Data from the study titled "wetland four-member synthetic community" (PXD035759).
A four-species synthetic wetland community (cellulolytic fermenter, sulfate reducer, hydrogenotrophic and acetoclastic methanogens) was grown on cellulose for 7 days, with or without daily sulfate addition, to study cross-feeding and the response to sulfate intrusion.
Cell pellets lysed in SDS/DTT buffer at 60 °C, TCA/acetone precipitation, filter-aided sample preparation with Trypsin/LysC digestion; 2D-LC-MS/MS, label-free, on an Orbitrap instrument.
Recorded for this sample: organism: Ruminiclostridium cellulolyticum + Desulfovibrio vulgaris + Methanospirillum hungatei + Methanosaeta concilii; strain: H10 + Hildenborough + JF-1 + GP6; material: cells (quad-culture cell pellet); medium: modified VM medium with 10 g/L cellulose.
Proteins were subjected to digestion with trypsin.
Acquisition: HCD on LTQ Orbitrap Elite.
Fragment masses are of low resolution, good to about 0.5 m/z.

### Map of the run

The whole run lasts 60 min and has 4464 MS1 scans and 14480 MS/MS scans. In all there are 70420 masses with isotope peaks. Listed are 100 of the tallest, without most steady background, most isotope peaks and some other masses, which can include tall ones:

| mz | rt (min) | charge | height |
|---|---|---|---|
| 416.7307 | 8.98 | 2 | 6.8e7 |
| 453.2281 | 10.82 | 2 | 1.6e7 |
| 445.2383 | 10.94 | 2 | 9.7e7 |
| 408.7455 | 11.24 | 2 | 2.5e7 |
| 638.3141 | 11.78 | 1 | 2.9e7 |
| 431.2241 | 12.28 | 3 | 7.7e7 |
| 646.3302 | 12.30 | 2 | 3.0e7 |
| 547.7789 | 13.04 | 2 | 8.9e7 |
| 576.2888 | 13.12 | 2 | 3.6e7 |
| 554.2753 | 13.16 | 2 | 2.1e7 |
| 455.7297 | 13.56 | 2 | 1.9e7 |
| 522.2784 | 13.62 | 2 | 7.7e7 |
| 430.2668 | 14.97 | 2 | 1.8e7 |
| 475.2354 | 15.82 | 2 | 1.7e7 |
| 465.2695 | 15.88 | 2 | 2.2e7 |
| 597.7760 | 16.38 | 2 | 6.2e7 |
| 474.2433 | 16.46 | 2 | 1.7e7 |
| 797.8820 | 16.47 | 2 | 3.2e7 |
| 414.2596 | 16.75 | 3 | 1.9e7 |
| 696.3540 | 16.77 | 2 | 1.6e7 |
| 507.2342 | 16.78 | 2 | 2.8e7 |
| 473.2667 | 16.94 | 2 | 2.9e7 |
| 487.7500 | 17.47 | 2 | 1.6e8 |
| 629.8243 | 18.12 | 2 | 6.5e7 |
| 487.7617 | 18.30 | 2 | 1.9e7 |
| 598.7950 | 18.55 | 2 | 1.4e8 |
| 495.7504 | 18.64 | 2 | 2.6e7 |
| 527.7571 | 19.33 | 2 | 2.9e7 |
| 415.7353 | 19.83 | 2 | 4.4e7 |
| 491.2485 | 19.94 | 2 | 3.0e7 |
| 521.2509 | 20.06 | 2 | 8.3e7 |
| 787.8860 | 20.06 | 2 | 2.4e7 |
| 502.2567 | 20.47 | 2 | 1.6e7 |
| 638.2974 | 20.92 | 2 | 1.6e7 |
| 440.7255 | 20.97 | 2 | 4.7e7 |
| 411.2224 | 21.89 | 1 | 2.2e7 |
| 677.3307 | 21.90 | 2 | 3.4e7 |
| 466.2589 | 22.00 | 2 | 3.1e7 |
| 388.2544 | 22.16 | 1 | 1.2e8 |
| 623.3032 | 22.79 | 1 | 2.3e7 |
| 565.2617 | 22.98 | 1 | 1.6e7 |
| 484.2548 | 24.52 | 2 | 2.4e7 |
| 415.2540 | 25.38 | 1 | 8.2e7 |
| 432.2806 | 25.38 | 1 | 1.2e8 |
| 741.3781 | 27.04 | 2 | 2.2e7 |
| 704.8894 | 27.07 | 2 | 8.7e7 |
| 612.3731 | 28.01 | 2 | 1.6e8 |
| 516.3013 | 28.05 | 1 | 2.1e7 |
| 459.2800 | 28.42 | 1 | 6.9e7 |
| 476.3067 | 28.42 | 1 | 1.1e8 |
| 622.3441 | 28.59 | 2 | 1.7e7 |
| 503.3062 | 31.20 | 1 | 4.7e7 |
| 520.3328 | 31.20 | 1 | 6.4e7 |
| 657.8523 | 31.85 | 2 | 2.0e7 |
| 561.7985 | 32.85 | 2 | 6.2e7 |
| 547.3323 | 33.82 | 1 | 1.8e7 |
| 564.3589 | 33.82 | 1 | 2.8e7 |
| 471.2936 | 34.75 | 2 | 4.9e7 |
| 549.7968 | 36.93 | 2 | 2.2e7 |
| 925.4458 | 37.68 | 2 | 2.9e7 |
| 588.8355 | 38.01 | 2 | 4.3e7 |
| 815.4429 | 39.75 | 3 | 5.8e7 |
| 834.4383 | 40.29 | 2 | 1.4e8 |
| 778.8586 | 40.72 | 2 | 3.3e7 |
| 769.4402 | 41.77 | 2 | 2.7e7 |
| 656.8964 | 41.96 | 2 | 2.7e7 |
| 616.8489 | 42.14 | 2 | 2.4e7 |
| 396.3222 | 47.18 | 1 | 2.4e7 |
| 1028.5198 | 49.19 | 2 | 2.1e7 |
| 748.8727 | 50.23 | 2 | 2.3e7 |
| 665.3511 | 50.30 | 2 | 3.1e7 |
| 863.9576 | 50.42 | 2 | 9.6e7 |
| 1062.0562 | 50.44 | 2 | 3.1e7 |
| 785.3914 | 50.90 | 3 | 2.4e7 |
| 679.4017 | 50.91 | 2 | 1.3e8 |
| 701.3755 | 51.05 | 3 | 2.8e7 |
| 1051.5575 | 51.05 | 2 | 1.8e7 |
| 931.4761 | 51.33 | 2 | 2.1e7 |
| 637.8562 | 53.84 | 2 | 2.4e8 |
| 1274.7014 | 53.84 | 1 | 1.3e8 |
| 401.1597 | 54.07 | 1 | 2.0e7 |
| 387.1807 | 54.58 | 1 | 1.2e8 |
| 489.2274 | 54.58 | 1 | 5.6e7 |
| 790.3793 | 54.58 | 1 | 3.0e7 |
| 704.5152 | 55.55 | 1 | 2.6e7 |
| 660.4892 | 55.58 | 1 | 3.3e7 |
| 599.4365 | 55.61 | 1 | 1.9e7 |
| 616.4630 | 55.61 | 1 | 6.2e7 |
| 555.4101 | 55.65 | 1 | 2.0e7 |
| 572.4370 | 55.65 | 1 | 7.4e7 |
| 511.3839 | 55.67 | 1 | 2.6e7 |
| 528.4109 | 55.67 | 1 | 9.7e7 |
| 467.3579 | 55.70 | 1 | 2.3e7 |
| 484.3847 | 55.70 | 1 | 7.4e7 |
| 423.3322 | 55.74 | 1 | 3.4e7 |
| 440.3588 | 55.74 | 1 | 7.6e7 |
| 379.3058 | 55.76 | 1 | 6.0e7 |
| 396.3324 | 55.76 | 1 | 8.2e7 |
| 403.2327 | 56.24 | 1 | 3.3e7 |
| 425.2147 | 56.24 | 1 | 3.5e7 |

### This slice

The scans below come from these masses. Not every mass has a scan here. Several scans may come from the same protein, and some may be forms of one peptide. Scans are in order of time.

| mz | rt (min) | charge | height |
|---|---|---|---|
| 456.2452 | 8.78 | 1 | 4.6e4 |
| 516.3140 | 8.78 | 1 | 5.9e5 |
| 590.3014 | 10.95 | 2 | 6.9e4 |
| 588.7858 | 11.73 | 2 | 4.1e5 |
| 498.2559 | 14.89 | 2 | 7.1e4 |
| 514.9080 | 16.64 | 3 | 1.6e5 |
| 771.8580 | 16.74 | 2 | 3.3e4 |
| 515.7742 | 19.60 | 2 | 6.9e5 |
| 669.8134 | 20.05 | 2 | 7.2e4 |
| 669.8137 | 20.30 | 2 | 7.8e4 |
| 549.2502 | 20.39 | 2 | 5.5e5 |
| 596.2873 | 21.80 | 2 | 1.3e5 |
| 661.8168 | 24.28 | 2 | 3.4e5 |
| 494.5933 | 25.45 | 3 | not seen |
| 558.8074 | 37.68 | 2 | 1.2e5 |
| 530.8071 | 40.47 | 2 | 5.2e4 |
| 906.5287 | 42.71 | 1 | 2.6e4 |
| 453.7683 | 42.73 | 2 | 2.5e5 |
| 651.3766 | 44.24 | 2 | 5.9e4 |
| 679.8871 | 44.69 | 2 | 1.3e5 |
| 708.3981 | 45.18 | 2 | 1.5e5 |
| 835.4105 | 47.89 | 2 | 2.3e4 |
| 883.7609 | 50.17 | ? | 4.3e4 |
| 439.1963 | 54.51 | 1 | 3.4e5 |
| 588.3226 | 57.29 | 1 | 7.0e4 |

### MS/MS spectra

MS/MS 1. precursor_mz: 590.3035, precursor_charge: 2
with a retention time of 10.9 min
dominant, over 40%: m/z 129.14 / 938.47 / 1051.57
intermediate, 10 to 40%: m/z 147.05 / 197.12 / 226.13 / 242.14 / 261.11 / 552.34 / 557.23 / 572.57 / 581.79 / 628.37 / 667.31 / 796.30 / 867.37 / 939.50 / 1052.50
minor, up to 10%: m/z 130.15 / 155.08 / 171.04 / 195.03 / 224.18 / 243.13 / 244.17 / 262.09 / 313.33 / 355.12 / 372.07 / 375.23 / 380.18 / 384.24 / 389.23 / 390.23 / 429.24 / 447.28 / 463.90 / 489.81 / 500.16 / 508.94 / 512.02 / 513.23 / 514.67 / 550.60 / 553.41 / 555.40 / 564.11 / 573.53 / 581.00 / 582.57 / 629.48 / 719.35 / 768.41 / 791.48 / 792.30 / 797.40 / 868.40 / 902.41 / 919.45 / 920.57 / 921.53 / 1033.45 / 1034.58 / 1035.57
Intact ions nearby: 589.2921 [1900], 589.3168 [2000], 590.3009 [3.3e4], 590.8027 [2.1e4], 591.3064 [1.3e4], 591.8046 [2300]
Proposed peptide: KLAAEDYQNK (prob. 99%)
Protein: Cell wall hydrolase/autolysin (Ccel_2890, B8I884)
Fragment annotation:
mz,ion
129.14,y1-H2O
147.05,y1
224.18,b2-H2O
242.14,b2
261.11,y2
313.33,b3
384.24,b4
389.23,y3
552.34,y4
553.41,y4+i
581.79,precursor-H2O^2
628.37,b6
629.48,b6+i
667.31,y5
791.48,b7
796.30,y6
867.37,y7
868.40,y7+i
902.41,b8-NH3
919.45,b8
938.47,y8
939.50,y8+i
1034.58,y9-NH3
1051.57,y9
1052.50,y9+i

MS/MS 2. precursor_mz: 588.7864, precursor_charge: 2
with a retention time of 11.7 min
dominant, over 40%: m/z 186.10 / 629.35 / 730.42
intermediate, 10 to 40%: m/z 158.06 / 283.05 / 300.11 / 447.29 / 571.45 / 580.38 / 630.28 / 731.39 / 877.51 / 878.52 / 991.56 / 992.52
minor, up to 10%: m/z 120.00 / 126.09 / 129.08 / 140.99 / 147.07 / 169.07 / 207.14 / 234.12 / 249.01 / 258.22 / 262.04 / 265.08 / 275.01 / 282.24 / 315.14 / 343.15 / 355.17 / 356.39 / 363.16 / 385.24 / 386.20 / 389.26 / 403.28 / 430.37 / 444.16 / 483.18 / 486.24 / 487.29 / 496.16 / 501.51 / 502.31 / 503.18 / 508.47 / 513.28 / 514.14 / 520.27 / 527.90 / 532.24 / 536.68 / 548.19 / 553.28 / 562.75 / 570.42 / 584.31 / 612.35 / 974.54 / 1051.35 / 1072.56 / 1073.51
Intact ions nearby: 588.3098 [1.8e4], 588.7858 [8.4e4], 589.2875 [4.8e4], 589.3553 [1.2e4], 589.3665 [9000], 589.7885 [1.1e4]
Proposed peptide: NANFTPEQQK (prob. 99%)
Protein: Flavodoxin domain-containing protein (Ccel_0634, B8I791)
Fragment annotation:
mz,ion
147.07,y1
158.06,a2
169.07,b2-NH3
186.10,b2
258.22,y2-NH3
282.24,b3-H2O
283.05,b3-NH3
300.11,b3
385.24,y3-H2O
403.28,y3
447.29,b4
487.29,y8-H2O^2
520.27,a5
532.24,y4
548.19,b5
612.35,y5-NH3
629.35,y5
630.28,y5+i
730.42,y6
731.39,y6+i
877.51,y7
878.52,y7+i
974.54,y8-NH3
991.56,y8
992.52,y8+i

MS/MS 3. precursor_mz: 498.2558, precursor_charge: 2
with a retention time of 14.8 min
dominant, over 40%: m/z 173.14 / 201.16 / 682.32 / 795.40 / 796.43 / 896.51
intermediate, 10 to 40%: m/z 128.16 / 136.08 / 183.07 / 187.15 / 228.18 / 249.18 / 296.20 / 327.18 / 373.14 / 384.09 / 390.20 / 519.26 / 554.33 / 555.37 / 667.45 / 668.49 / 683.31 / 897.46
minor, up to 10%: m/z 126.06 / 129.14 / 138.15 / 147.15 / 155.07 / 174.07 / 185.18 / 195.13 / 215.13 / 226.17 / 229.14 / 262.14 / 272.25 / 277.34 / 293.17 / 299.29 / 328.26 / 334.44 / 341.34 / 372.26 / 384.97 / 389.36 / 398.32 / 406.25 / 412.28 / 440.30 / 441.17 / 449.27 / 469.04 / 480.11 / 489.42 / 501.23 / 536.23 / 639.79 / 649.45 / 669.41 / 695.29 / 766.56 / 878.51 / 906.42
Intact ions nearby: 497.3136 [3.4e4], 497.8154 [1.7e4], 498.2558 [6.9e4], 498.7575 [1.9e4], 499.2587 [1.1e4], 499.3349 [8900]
Proposed peptide: VTLYEQDK (prob. 99%)
Protein: Stage 0 sporulation protein A homolog (Ccel_1863, B8I368)
Fragment annotation:
mz,ion
136.08,Imm-Y
147.15,y1
173.14,a2
183.07,b2-H2O
201.16,b2
262.14,y2
296.20,b3-H2O
372.26,y3-H2O
373.14,y3-NH3
390.20,y3
398.32,y6^2
489.42,precursor-H2O^2
501.23,y4-H2O
519.26,y4
682.32,y5
683.31,y5+i
795.40,y6
796.43,y6+i
878.51,y7-H2O
896.51,y7
897.46,y7+i

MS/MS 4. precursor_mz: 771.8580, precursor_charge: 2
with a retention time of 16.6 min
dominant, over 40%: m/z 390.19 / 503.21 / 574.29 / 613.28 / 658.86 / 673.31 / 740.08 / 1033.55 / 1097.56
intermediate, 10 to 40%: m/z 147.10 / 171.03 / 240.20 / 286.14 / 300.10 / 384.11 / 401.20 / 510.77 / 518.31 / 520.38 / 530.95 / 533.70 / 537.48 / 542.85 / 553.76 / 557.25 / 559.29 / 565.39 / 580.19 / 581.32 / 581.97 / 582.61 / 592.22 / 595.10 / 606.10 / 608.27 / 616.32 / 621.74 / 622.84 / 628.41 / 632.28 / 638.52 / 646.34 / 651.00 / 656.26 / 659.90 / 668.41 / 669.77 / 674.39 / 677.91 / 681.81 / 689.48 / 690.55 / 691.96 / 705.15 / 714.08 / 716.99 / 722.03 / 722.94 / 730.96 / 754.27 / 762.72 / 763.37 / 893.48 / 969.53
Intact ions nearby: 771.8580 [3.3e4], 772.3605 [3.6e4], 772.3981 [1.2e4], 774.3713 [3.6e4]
Proposed peptide: TSEKGM[Oxidation]GFDALNEK (prob. 99%)
Protein: Chaperonin GroEL (groEL, B8I5W0)
Fragment annotation:
mz,ion
147.10,y1
171.03,b2-H2O
300.10,b3-H2O
390.19,y3
503.21,b5 or y4
557.25,y5-NH3
574.29,y5
613.28,y11^2
632.28,b6-H2O
677.91,y12^2
689.48,y6
762.72,precursor-H2O^2
893.48,y8
969.53,b9
1097.56,y10

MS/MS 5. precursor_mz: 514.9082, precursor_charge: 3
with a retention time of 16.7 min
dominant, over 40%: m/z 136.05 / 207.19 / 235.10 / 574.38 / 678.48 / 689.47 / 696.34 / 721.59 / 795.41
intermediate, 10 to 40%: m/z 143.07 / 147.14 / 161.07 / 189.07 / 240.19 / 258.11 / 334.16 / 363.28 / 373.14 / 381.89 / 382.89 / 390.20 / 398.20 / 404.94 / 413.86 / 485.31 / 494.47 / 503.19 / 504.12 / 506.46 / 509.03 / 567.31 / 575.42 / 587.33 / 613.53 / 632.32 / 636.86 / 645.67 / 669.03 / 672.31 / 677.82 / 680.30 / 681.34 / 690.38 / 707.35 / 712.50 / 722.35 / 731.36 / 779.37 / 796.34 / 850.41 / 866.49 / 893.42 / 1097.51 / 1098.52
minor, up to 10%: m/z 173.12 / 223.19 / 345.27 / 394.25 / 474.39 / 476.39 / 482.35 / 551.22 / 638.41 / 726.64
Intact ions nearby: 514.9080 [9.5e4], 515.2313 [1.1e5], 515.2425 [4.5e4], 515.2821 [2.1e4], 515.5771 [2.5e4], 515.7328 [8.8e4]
Same neutral mass as scan 4, in a different charge state and at about the same time. The peaks in common include that scan's y1, y3, y5, y6, y8, y10, y11^2 and y12^2.
Proposed peptide: TSEKGM[Oxidation]GFDALNEK (prob. 99%)
Protein: Chaperonin GroEL (groEL, B8I5W0)
Fragment annotation:
mz,ion
147.14,y1
161.07,a2
189.07,b2
258.11,y2-H2O
345.27,y6^2 or b7-H2O^2
373.14,y3-NH3
390.20,y3
476.39,b9-H2O^2
503.19,b5 or y4
509.03,precursor-H2O^3
574.38,y5
575.42,y5+i
613.53,y11^2
632.32,b6-H2O
672.31,y6-NH3
677.82,y12^2
689.47,y6
690.38,y6+i
707.35,b7
712.50,y13-H2O^2
721.59,y13^2
893.42,y8
1097.51,y10

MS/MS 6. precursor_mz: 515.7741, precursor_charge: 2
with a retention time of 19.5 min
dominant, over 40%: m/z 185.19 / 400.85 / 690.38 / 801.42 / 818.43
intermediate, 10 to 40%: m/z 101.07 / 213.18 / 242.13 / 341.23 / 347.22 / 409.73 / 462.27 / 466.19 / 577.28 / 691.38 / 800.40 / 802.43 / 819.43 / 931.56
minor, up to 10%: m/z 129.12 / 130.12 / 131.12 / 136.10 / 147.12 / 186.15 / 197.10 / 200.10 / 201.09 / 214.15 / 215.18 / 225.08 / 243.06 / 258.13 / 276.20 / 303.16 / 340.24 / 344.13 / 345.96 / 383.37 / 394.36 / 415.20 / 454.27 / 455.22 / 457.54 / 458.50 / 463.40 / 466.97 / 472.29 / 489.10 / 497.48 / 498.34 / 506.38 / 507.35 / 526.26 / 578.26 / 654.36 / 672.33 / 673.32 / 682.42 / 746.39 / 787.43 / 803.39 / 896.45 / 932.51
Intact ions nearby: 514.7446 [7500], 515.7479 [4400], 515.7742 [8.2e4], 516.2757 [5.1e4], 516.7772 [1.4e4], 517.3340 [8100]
Proposed peptide: VLQLDDAEK (prob. 99%)
Protein: Probable GTP-binding protein EngB (engB, B8I8N7)
Fragment annotation:
mz,ion
129.12,y1-H2O
147.12,y1
185.19,a2
213.18,b2
258.13,y2-H2O
276.20,y2
341.23,b3
347.22,y3
400.85,y7-H2O^2
409.73,y7^2
454.27,b4
462.27,y4
463.40,y4+i
466.19,y8^2
577.28,y5
578.26,y5+i
672.33,y6-H2O
690.38,y6
691.38,y6+i
800.40,y7-H2O
801.42,y7-NH3
802.43,y7-NH3+i
818.43,y7
819.43,y7+i
931.56,y8
932.51,y8+i

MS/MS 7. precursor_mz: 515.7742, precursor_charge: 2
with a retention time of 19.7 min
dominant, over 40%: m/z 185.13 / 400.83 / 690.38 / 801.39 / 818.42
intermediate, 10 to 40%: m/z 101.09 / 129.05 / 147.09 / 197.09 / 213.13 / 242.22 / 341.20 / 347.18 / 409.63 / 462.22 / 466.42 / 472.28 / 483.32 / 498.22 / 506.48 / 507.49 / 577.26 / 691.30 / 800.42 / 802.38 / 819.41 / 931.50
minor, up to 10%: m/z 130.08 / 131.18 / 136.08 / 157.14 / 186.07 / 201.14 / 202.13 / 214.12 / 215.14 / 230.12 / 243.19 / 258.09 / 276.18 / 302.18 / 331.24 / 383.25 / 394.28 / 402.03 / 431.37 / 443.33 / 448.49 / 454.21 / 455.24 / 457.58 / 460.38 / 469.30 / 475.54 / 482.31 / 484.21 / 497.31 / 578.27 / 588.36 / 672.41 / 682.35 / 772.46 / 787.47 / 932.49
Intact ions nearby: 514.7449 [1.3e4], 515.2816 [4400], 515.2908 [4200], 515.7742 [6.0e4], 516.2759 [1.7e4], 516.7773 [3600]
Same precursor as scan 6 and at about the same time. Shared peaks include that scan's y3, y4, y5, y6, y7, y7^2, y8 and y8^2.
Proposed peptide: VLQLDDAEK (prob. 99%)
Protein: Probable GTP-binding protein EngB (engB, B8I8N7)
Fragment annotation:
mz,ion
129.05,y1-H2O
147.09,y1
185.13,a2
213.13,b2
258.09,y2-H2O
276.18,y2
341.20,b3
347.18,y3
400.83,y7-H2O^2
409.63,y7^2
454.21,b4
462.22,y4
466.42,y8^2
506.48,precursor-H2O^2
577.26,y5
578.27,y5+i
672.41,y6-H2O
690.38,y6
691.30,y6+i
800.42,y7-H2O
801.39,y7-NH3
802.38,y7-NH3+i
818.42,y7
819.41,y7+i
931.50,y8
932.49,y8+i

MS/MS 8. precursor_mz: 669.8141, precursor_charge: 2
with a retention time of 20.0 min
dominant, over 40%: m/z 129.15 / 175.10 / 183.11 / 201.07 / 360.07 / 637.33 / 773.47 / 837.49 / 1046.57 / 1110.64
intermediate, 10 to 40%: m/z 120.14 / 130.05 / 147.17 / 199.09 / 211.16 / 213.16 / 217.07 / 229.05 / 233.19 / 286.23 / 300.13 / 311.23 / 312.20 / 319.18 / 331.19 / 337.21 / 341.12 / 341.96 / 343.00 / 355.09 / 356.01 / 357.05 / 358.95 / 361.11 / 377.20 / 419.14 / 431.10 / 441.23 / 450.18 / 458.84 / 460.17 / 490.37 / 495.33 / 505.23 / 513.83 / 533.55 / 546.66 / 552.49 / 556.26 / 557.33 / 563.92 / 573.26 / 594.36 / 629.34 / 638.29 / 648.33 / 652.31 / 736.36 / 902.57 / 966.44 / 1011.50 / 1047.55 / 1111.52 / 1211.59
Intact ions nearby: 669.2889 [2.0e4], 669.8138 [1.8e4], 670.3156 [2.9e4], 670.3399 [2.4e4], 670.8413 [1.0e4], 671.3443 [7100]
Proposed peptide: EVGSETVM[Oxidation]LSDR (prob. 99%)
Protein: Heat shock protein DnaJ domain protein (Ccel_0397, B8I5W5)
Fragment annotation:
mz,ion
175.10,y1
201.07,a2
211.16,b2-H2O
229.05,b2
286.23,b3
377.20,y3
419.14,y7^2
490.37,y4
637.33,y5
638.29,y5+i
736.36,y6
837.49,y7
966.44,y8
1110.64,y10
1111.52,y10+i

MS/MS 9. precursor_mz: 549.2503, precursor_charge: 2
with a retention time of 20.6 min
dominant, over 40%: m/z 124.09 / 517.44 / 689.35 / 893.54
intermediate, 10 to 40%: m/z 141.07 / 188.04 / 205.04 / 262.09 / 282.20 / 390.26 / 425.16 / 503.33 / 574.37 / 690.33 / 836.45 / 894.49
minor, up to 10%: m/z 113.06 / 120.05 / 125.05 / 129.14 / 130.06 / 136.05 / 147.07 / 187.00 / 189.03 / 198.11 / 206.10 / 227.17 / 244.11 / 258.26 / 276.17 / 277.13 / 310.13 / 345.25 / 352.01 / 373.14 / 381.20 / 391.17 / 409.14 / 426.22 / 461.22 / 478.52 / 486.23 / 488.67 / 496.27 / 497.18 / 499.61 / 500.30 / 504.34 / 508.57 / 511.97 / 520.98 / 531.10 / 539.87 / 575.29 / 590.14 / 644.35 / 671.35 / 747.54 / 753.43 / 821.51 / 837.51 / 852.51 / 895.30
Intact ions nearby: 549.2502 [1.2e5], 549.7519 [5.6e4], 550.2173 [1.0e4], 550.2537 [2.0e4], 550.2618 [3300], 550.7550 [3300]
Relative to scan 4, the neutral mass is about 445.22 Da lighter. Recurring here: scan 4's y1, y3, y5, y6 and y8.
Proposed peptide: GM[Oxidation]GFDALNEK (prob. 99%)
Protein: Chaperonin GroEL (groEL, B8I5W0)
Fragment annotation:
mz,ion
120.05,Imm-F
129.14,y1-H2O
147.07,y1
187.00,b2-H2O
205.04,b2
244.11,b3-H2O
258.26,y2-H2O
262.09,b3
276.17,y2
345.25,y6^2
373.14,y3-NH3
381.20,a4
390.26,y3
409.14,b4
486.23,y4-NH3
503.33,y4
504.34,y4+i
520.98,y9^2
574.37,y5
575.29,y5+i
671.35,y6-H2O
689.35,y6
836.45,y7
837.51,y7+i
893.54,y8
894.49,y8+i

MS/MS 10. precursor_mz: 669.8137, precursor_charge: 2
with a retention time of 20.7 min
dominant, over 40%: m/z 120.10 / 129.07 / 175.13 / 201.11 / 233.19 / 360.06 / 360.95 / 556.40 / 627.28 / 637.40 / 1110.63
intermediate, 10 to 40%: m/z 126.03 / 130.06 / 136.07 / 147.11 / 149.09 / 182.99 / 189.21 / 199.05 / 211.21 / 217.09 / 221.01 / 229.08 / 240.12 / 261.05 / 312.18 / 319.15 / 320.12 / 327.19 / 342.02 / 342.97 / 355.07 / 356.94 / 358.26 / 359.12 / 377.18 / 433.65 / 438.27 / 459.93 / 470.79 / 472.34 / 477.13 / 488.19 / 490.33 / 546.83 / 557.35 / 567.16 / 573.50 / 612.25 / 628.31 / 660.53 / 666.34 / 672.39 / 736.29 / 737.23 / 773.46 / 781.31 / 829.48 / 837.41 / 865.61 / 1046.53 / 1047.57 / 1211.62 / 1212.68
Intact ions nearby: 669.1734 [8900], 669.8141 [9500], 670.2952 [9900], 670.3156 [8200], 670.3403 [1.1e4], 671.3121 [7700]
The same precursor as scan 8. The peaks in common include scan 8's b2, y1, y3, y4, y5, y6, y7 and y10.
Proposed peptide: EVGSETVM[Oxidation]LSDR (prob. 99%)
Protein: Heat shock protein DnaJ domain protein (Ccel_0397, B8I5W5)
Fragment annotation:
mz,ion
175.13,y1
201.11,a2
211.21,b2-H2O
229.08,b2
355.07,b4-H2O
377.18,y3
472.34,y4-H2O
490.33,y4
637.40,y5
660.53,precursor-H2O^2
736.29,y6
737.23,y6+i
837.41,y7
1110.63,y10

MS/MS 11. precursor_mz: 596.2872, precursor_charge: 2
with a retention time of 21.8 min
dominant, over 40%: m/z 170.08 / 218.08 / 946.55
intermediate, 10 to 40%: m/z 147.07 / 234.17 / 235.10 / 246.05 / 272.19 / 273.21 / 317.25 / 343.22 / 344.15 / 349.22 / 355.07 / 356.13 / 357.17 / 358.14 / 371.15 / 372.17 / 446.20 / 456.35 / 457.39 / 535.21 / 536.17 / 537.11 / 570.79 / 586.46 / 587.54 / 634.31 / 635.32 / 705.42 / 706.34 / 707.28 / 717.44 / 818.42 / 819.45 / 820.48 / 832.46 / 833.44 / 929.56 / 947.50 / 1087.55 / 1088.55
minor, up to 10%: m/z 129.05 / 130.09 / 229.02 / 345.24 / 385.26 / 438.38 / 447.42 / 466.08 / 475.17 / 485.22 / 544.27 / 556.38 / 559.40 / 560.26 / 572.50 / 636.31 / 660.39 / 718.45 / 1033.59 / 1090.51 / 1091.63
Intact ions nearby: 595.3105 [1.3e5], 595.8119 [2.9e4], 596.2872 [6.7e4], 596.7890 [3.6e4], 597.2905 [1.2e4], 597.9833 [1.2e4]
Proposed peptide: NMNDGTIEGIK (prob. 99%)
Protein: Carbamoyl phosphate synthase small chain (carA, B8I772)
Fragment annotation:
mz,ion
129.05,y1-H2O
147.07,y1
218.08,a2
229.02,b2-NH3
246.05,b2
317.25,y3
343.22,b3-NH3
446.20,y4
475.17,b4
559.40,y5
587.54,precursor-H2O^2
660.39,y6
717.44,y7
718.45,y7+i
832.46,y8
833.44,y8+i
946.55,y9
947.50,y9+i

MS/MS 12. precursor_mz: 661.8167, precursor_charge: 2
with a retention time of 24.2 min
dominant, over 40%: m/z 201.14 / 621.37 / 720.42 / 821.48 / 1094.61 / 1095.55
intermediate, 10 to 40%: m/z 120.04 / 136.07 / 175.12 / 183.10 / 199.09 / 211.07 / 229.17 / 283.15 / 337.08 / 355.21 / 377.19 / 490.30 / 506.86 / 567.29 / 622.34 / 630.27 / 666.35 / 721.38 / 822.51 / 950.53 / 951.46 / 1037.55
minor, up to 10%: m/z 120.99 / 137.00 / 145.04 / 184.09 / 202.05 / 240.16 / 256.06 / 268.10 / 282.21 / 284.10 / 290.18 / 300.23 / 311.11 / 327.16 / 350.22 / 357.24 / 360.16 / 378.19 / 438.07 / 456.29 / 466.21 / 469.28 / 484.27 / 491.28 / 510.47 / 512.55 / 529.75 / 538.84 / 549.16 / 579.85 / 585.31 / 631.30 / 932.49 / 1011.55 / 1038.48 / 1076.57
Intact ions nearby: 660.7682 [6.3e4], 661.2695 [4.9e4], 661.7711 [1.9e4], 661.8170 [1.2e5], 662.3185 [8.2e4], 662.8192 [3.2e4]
Compared with scan 10, this peptide measures about 15.99 Da lighter. The peaks in common include that scan's b2, y1, y3 and y4. Moved by the same mass: scan 10's y5 to 621.37, y6 to 720.42, y7 to 821.48, y10 to 1094.61.
Proposed peptide: EVGSETVMLSDR (prob. 99%)
Protein: Heat shock protein DnaJ domain protein (Ccel_0397, B8I5W5)
Fragment annotation:
mz,ion
175.12,y1
201.14,a2
211.07,b2-H2O
229.17,b2
268.10,b3-H2O
290.18,y2
355.21,b4-H2O
360.16,y3-NH3
377.19,y3
378.19,y3+i
484.27,b5-H2O
490.30,y4
491.28,y4+i
538.84,y10-H2O^2
585.31,b6-H2O
621.37,y5
622.34,y5+i
720.42,y6
721.38,y6+i
821.48,y7
822.51,y7+i
932.49,y8-H2O
950.53,y8
951.46,y8+i
1037.55,y9
1038.48,y9+i
1076.57,y10-H2O
1094.61,y10
1095.55,y10+i

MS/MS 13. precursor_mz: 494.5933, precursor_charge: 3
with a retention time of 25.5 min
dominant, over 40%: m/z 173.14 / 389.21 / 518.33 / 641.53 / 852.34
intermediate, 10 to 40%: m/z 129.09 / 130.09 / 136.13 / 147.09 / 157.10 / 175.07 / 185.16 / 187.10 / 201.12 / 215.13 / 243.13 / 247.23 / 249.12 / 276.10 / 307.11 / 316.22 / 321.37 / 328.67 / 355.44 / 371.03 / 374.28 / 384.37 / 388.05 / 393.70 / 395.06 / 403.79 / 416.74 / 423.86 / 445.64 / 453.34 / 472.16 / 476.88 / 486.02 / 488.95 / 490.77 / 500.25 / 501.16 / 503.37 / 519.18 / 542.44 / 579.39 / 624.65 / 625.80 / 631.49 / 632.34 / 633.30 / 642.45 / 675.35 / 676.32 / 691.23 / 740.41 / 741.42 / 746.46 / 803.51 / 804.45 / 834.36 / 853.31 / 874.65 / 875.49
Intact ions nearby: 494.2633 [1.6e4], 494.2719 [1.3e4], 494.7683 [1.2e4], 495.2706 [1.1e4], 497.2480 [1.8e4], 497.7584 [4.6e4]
Proposed peptide: unassigned

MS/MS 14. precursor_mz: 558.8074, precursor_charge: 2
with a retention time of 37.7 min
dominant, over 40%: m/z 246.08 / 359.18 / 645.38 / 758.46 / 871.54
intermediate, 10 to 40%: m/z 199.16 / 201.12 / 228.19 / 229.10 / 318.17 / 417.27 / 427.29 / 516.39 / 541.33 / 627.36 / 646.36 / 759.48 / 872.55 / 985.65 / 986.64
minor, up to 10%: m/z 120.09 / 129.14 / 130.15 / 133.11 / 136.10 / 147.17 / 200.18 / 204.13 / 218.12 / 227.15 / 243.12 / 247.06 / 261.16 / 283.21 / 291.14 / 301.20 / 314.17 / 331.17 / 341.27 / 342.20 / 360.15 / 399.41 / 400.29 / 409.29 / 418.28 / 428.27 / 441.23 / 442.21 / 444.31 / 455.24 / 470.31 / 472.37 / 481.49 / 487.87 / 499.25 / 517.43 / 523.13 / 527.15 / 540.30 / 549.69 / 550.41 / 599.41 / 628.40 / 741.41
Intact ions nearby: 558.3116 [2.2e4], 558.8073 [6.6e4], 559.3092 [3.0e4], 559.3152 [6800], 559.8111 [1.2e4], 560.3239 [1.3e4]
Proposed peptide: MNLIEVVNGK (prob. 99%)
Protein: Shikimate dehydrogenase (NADP(+)) (aroE, B8I7B9)
Fragment annotation:
mz,ion
129.14,y1-H2O
147.17,y1
204.13,y2
218.12,a2
228.19,b2-H2O
229.10,b2-NH3
246.08,b2
301.20,y3-NH3
314.17,y6-H2O^2
318.17,y3
331.17,a3
341.27,b3-H2O
342.20,b3-NH3
359.18,b3
360.15,b3+i
400.29,y4-NH3
417.27,y4
418.28,y4+i
427.29,y8-H2O^2
444.31,a4
455.24,b4-NH3
472.37,b4
499.25,y5-NH3
516.39,y5
517.43,y5+i
627.36,y6-H2O
645.38,y6
646.36,y6+i
741.41,y7-NH3
758.46,y7
759.48,y7+i
871.54,y8
872.55,y8+i
985.65,y9
986.64,y9+i

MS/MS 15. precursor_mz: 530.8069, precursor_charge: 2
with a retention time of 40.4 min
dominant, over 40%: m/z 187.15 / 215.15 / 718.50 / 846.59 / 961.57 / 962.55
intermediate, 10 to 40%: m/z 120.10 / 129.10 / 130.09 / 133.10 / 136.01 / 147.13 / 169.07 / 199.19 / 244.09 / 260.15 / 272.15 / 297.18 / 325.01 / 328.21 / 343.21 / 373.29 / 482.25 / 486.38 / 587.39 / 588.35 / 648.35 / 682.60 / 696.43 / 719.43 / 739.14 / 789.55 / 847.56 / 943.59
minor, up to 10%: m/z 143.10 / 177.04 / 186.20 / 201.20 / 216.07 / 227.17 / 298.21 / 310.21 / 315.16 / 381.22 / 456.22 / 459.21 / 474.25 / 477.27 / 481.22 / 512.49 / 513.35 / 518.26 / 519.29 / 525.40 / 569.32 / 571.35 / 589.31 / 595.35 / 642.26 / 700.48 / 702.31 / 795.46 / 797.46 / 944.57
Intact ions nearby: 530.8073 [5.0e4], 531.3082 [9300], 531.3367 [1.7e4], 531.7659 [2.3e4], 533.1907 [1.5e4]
Proposed peptide: VDGAMTLLLK (prob. 99%)
Protein: Formate--tetrahydrofolate ligase (fhs, B8I3S9)
Fragment annotation:
mz,ion
129.10,y1-H2O
147.13,y1
187.15,a2
215.15,b2
244.09,a3
260.15,y2
272.15,b3
315.16,a4
343.21,b4
373.29,y3
456.22,b5-H2O
474.25,b5
481.22,y9^2
486.38,y4
587.39,y5
588.35,y5+i
700.48,y6-H2O
718.50,y6
719.43,y6+i
789.55,y7
846.59,y8
847.56,y8+i
943.59,y9-H2O
961.57,y9
962.55,y9+i

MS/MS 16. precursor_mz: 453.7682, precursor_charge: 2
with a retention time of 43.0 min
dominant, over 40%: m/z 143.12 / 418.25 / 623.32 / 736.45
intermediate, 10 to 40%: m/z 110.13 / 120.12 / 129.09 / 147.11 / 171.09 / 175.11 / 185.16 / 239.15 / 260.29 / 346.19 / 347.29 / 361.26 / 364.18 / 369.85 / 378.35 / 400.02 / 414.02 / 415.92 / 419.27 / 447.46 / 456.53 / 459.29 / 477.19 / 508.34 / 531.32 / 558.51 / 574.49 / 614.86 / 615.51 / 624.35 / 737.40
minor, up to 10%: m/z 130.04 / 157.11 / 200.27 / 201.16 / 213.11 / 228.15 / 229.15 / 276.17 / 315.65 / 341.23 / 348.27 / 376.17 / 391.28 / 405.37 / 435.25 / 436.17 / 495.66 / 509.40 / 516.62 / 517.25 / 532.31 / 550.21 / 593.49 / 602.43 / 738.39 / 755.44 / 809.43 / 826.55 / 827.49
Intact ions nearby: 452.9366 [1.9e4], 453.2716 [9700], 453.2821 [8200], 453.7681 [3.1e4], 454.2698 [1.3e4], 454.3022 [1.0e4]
Proposed peptide: GLIDFTIK (prob. 95%)
Protein: Methyl-accepting chemotaxis sensory transducer (Ccel_2526, B8I689)
Fragment annotation:
mz,ion
120.12,Imm-F
129.09,y1-H2O
143.12,a2
147.11,y1
171.09,b2
260.29,y2
361.26,y3
508.34,y4
509.40,y4+i
623.32,y5
624.35,y5+i
736.45,y6
737.40,y6+i

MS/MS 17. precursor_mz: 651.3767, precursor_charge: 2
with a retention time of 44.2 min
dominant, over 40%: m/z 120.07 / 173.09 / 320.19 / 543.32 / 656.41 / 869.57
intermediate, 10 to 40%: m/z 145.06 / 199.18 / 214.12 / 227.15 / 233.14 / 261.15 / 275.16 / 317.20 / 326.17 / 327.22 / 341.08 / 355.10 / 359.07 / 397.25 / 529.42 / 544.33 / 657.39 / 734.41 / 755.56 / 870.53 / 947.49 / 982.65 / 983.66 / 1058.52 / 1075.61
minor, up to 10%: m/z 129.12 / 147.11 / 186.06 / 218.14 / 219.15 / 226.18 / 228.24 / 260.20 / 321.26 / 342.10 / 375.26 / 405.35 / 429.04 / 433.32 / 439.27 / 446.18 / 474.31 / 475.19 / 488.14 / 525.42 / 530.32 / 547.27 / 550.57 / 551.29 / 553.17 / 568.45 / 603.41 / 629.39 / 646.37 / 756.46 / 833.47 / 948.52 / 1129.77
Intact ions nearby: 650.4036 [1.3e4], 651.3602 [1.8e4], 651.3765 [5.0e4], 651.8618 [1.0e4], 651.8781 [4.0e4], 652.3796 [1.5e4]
Proposed peptide: TAFINVIPEVAK (prob. 99%)
Protein: Chaperonin GroEL (groEL, B8I5W0)
Fragment annotation:
mz,ion
120.07,Imm-F
129.12,y1-H2O
145.06,a2
147.11,y1
173.09,b2
218.14,y2
317.20,y3
320.19,b3
405.35,a4
433.32,b4
446.18,y4
525.42,y5-H2O
529.42,b5-H2O
543.32,y5
544.33,y5+i
547.27,b5
629.39,b6-NH3
646.37,b6
656.41,y6
657.39,y6+i
755.56,y7
756.46,y7+i
869.57,y8
870.53,y8+i
982.65,y9
983.66,y9+i
1129.77,y10

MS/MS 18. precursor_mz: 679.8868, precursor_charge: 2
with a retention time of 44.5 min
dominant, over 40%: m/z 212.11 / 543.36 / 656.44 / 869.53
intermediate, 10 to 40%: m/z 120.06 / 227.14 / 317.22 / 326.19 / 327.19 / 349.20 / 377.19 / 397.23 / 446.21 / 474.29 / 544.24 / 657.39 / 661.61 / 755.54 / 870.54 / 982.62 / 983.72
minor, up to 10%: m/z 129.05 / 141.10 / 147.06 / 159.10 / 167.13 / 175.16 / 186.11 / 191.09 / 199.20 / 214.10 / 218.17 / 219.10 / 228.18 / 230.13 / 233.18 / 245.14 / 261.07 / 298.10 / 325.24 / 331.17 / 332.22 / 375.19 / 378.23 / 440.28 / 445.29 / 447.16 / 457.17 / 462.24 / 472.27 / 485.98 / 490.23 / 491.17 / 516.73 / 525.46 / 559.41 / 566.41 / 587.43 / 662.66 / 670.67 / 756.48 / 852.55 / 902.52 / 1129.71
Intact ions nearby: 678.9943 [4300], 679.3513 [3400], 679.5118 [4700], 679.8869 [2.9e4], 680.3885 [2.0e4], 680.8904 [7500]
Relative to scan 17, the neutral mass is about 57.02 Da heavier. Shared peaks include scan 17's y3, y4, y5, y6, y7, y8, y9 and y10. Moved by the same mass: scan 17's b2 to 230.13 (b3 here), b3 to 377.19 (b4 here), b4 to 490.23 (b5 here).
Proposed peptide: GTAFINVIPEVAK (prob. 99%)
Protein: Chaperonin GroEL (groEL, B8I5W0)
Fragment annotation:
mz,ion
120.06,Imm-F
129.05,y1-H2O
141.10,b2-H2O
147.06,y1
159.10,b2
212.11,b3-H2O
218.17,y2
230.13,b3
317.22,y3
349.20,a4
377.19,b4
446.21,y4
462.24,a5
472.27,b5-H2O
490.23,b5
525.46,y5-H2O
543.36,y5
544.24,y5+i
587.43,b6-NH3
656.44,y6
657.39,y6+i
755.54,y7
756.48,y7+i
852.55,y8-NH3
869.53,y8
870.54,y8+i
982.62,y9
983.72,y9+i
1129.71,y10

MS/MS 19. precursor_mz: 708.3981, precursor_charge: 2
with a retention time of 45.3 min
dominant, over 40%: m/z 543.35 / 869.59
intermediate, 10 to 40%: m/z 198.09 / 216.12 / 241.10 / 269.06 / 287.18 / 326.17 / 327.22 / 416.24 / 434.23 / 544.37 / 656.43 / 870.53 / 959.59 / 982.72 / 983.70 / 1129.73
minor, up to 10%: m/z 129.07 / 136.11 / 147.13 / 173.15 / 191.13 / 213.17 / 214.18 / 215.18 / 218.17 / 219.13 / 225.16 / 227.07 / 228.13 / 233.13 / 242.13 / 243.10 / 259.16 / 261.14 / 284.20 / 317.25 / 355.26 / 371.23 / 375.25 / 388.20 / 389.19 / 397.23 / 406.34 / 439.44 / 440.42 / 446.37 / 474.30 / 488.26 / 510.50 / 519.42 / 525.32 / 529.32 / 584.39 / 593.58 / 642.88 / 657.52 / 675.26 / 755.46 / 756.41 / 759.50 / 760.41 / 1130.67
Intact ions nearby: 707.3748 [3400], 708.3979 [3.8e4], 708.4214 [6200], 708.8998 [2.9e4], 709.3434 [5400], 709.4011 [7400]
Against scan 18, this peptide measures about 57.02 Da heavier. The peaks in common include that scan's y3, y4, y5, y6, y7, y8, y9 and y10. Moved by the same mass: that scan's b2 to 216.12 (b3 here), b3 to 287.18 (b4 here), b4 to 434.23 (b5 here).
Proposed peptide: GGTAFINVIPEVAK (prob. 99%)
Protein: Chaperonin GroEL (groEL, B8I5W0)
Fragment annotation:
mz,ion
129.07,y1-H2O
147.13,y1
198.09,b3-H2O
216.12,b3
218.17,y2
259.16,a4
269.06,b4-H2O
287.18,b4
317.25,y3
406.34,a5
416.24,b5-H2O
434.23,b5
446.37,y4
519.42,a6
525.32,y5-H2O
529.32,b6-H2O
543.35,y5
544.37,y5+i
656.43,y6
657.52,y6+i
755.46,y7
756.41,y7+i
760.41,b8
869.59,y8
870.53,y8+i
982.72,y9
983.70,y9+i
1129.73,y10
1130.67,y10+i

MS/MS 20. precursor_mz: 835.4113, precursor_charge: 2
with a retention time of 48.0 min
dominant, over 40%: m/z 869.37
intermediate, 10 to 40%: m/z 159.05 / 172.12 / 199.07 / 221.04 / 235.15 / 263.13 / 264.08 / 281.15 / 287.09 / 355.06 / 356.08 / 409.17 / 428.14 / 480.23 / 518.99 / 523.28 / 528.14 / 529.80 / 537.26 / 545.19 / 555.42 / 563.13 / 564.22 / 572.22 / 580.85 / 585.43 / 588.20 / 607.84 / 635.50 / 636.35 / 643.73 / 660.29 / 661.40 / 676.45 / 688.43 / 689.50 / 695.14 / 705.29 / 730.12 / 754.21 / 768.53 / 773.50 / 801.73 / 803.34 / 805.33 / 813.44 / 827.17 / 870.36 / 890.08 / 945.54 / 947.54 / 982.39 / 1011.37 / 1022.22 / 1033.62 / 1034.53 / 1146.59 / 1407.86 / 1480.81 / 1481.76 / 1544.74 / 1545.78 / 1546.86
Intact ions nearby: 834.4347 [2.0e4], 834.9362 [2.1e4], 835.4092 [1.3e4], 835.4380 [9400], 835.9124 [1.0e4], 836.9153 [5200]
Proposed peptide: no confident match

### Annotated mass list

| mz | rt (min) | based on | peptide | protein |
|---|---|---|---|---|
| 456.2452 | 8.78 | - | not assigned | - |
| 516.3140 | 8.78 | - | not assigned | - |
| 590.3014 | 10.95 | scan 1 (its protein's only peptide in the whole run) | KLAAEDYQNK | Cell wall hydrolase/autolysin (B8I884) (rests on one peptide) |
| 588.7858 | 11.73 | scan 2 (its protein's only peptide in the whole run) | NANFTPEQQK | Flavodoxin domain-containing protein (B8I791) (rests on one peptide) |
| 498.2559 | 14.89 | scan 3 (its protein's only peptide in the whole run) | VTLYEQDK | Stage 0 sporulation protein A homolog (B8I368) (rests on one peptide) |
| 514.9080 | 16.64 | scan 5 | TSEKGM[Oxidation]GFDALNEK | groEL |
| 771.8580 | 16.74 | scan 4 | TSEKGM[Oxidation]GFDALNEK | groEL |
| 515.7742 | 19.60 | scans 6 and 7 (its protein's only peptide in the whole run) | VLQLDDAEK | engB (rests on one peptide) |
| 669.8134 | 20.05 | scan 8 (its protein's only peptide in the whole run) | EVGSETVM[Oxidation]LSDR | Heat shock protein DnaJ domain protein (B8I5W5) (rests on one peptide) |
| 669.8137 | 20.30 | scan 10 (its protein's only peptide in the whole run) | EVGSETVM[Oxidation]LSDR | Heat shock protein DnaJ domain protein (B8I5W5) (rests on one peptide) |
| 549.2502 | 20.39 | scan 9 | GM[Oxidation]GFDALNEK | groEL |
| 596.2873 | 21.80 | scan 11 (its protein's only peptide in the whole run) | NMNDGTIEGIK | carA (rests on one peptide) |
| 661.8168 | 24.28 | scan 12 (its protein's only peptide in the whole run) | EVGSETVMLSDR | Heat shock protein DnaJ domain protein (B8I5W5) (rests on one peptide) |
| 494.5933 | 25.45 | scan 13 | not assigned | - |
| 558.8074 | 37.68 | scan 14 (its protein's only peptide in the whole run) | MNLIEVVNGK | aroE (rests on one peptide) |
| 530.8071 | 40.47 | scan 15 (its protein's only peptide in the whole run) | VDGAMTLLLK | fhs (rests on one peptide) |
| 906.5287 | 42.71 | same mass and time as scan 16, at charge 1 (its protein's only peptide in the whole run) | GLIDFTIK | Methyl-accepting chemotaxis sensory transducer (B8I689) (rests on one peptide) |
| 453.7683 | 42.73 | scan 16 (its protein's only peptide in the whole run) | GLIDFTIK | Methyl-accepting chemotaxis sensory transducer (B8I689) (rests on one peptide) |
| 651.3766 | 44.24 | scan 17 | TAFINVIPEVAK | groEL |
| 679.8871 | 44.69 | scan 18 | GTAFINVIPEVAK | groEL |
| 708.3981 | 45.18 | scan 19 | GGTAFINVIPEVAK | groEL |
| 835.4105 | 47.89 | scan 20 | not assigned | - |
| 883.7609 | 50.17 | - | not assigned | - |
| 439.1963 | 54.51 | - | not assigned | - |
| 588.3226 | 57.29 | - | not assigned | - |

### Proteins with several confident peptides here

- Scans 4, 5, 9, 17, 18 and 19: 5 peptides of Chaperonin GroEL (groEL, B8I5W0). These scans cover residues 413-426 and 470-483 of its 543 residues.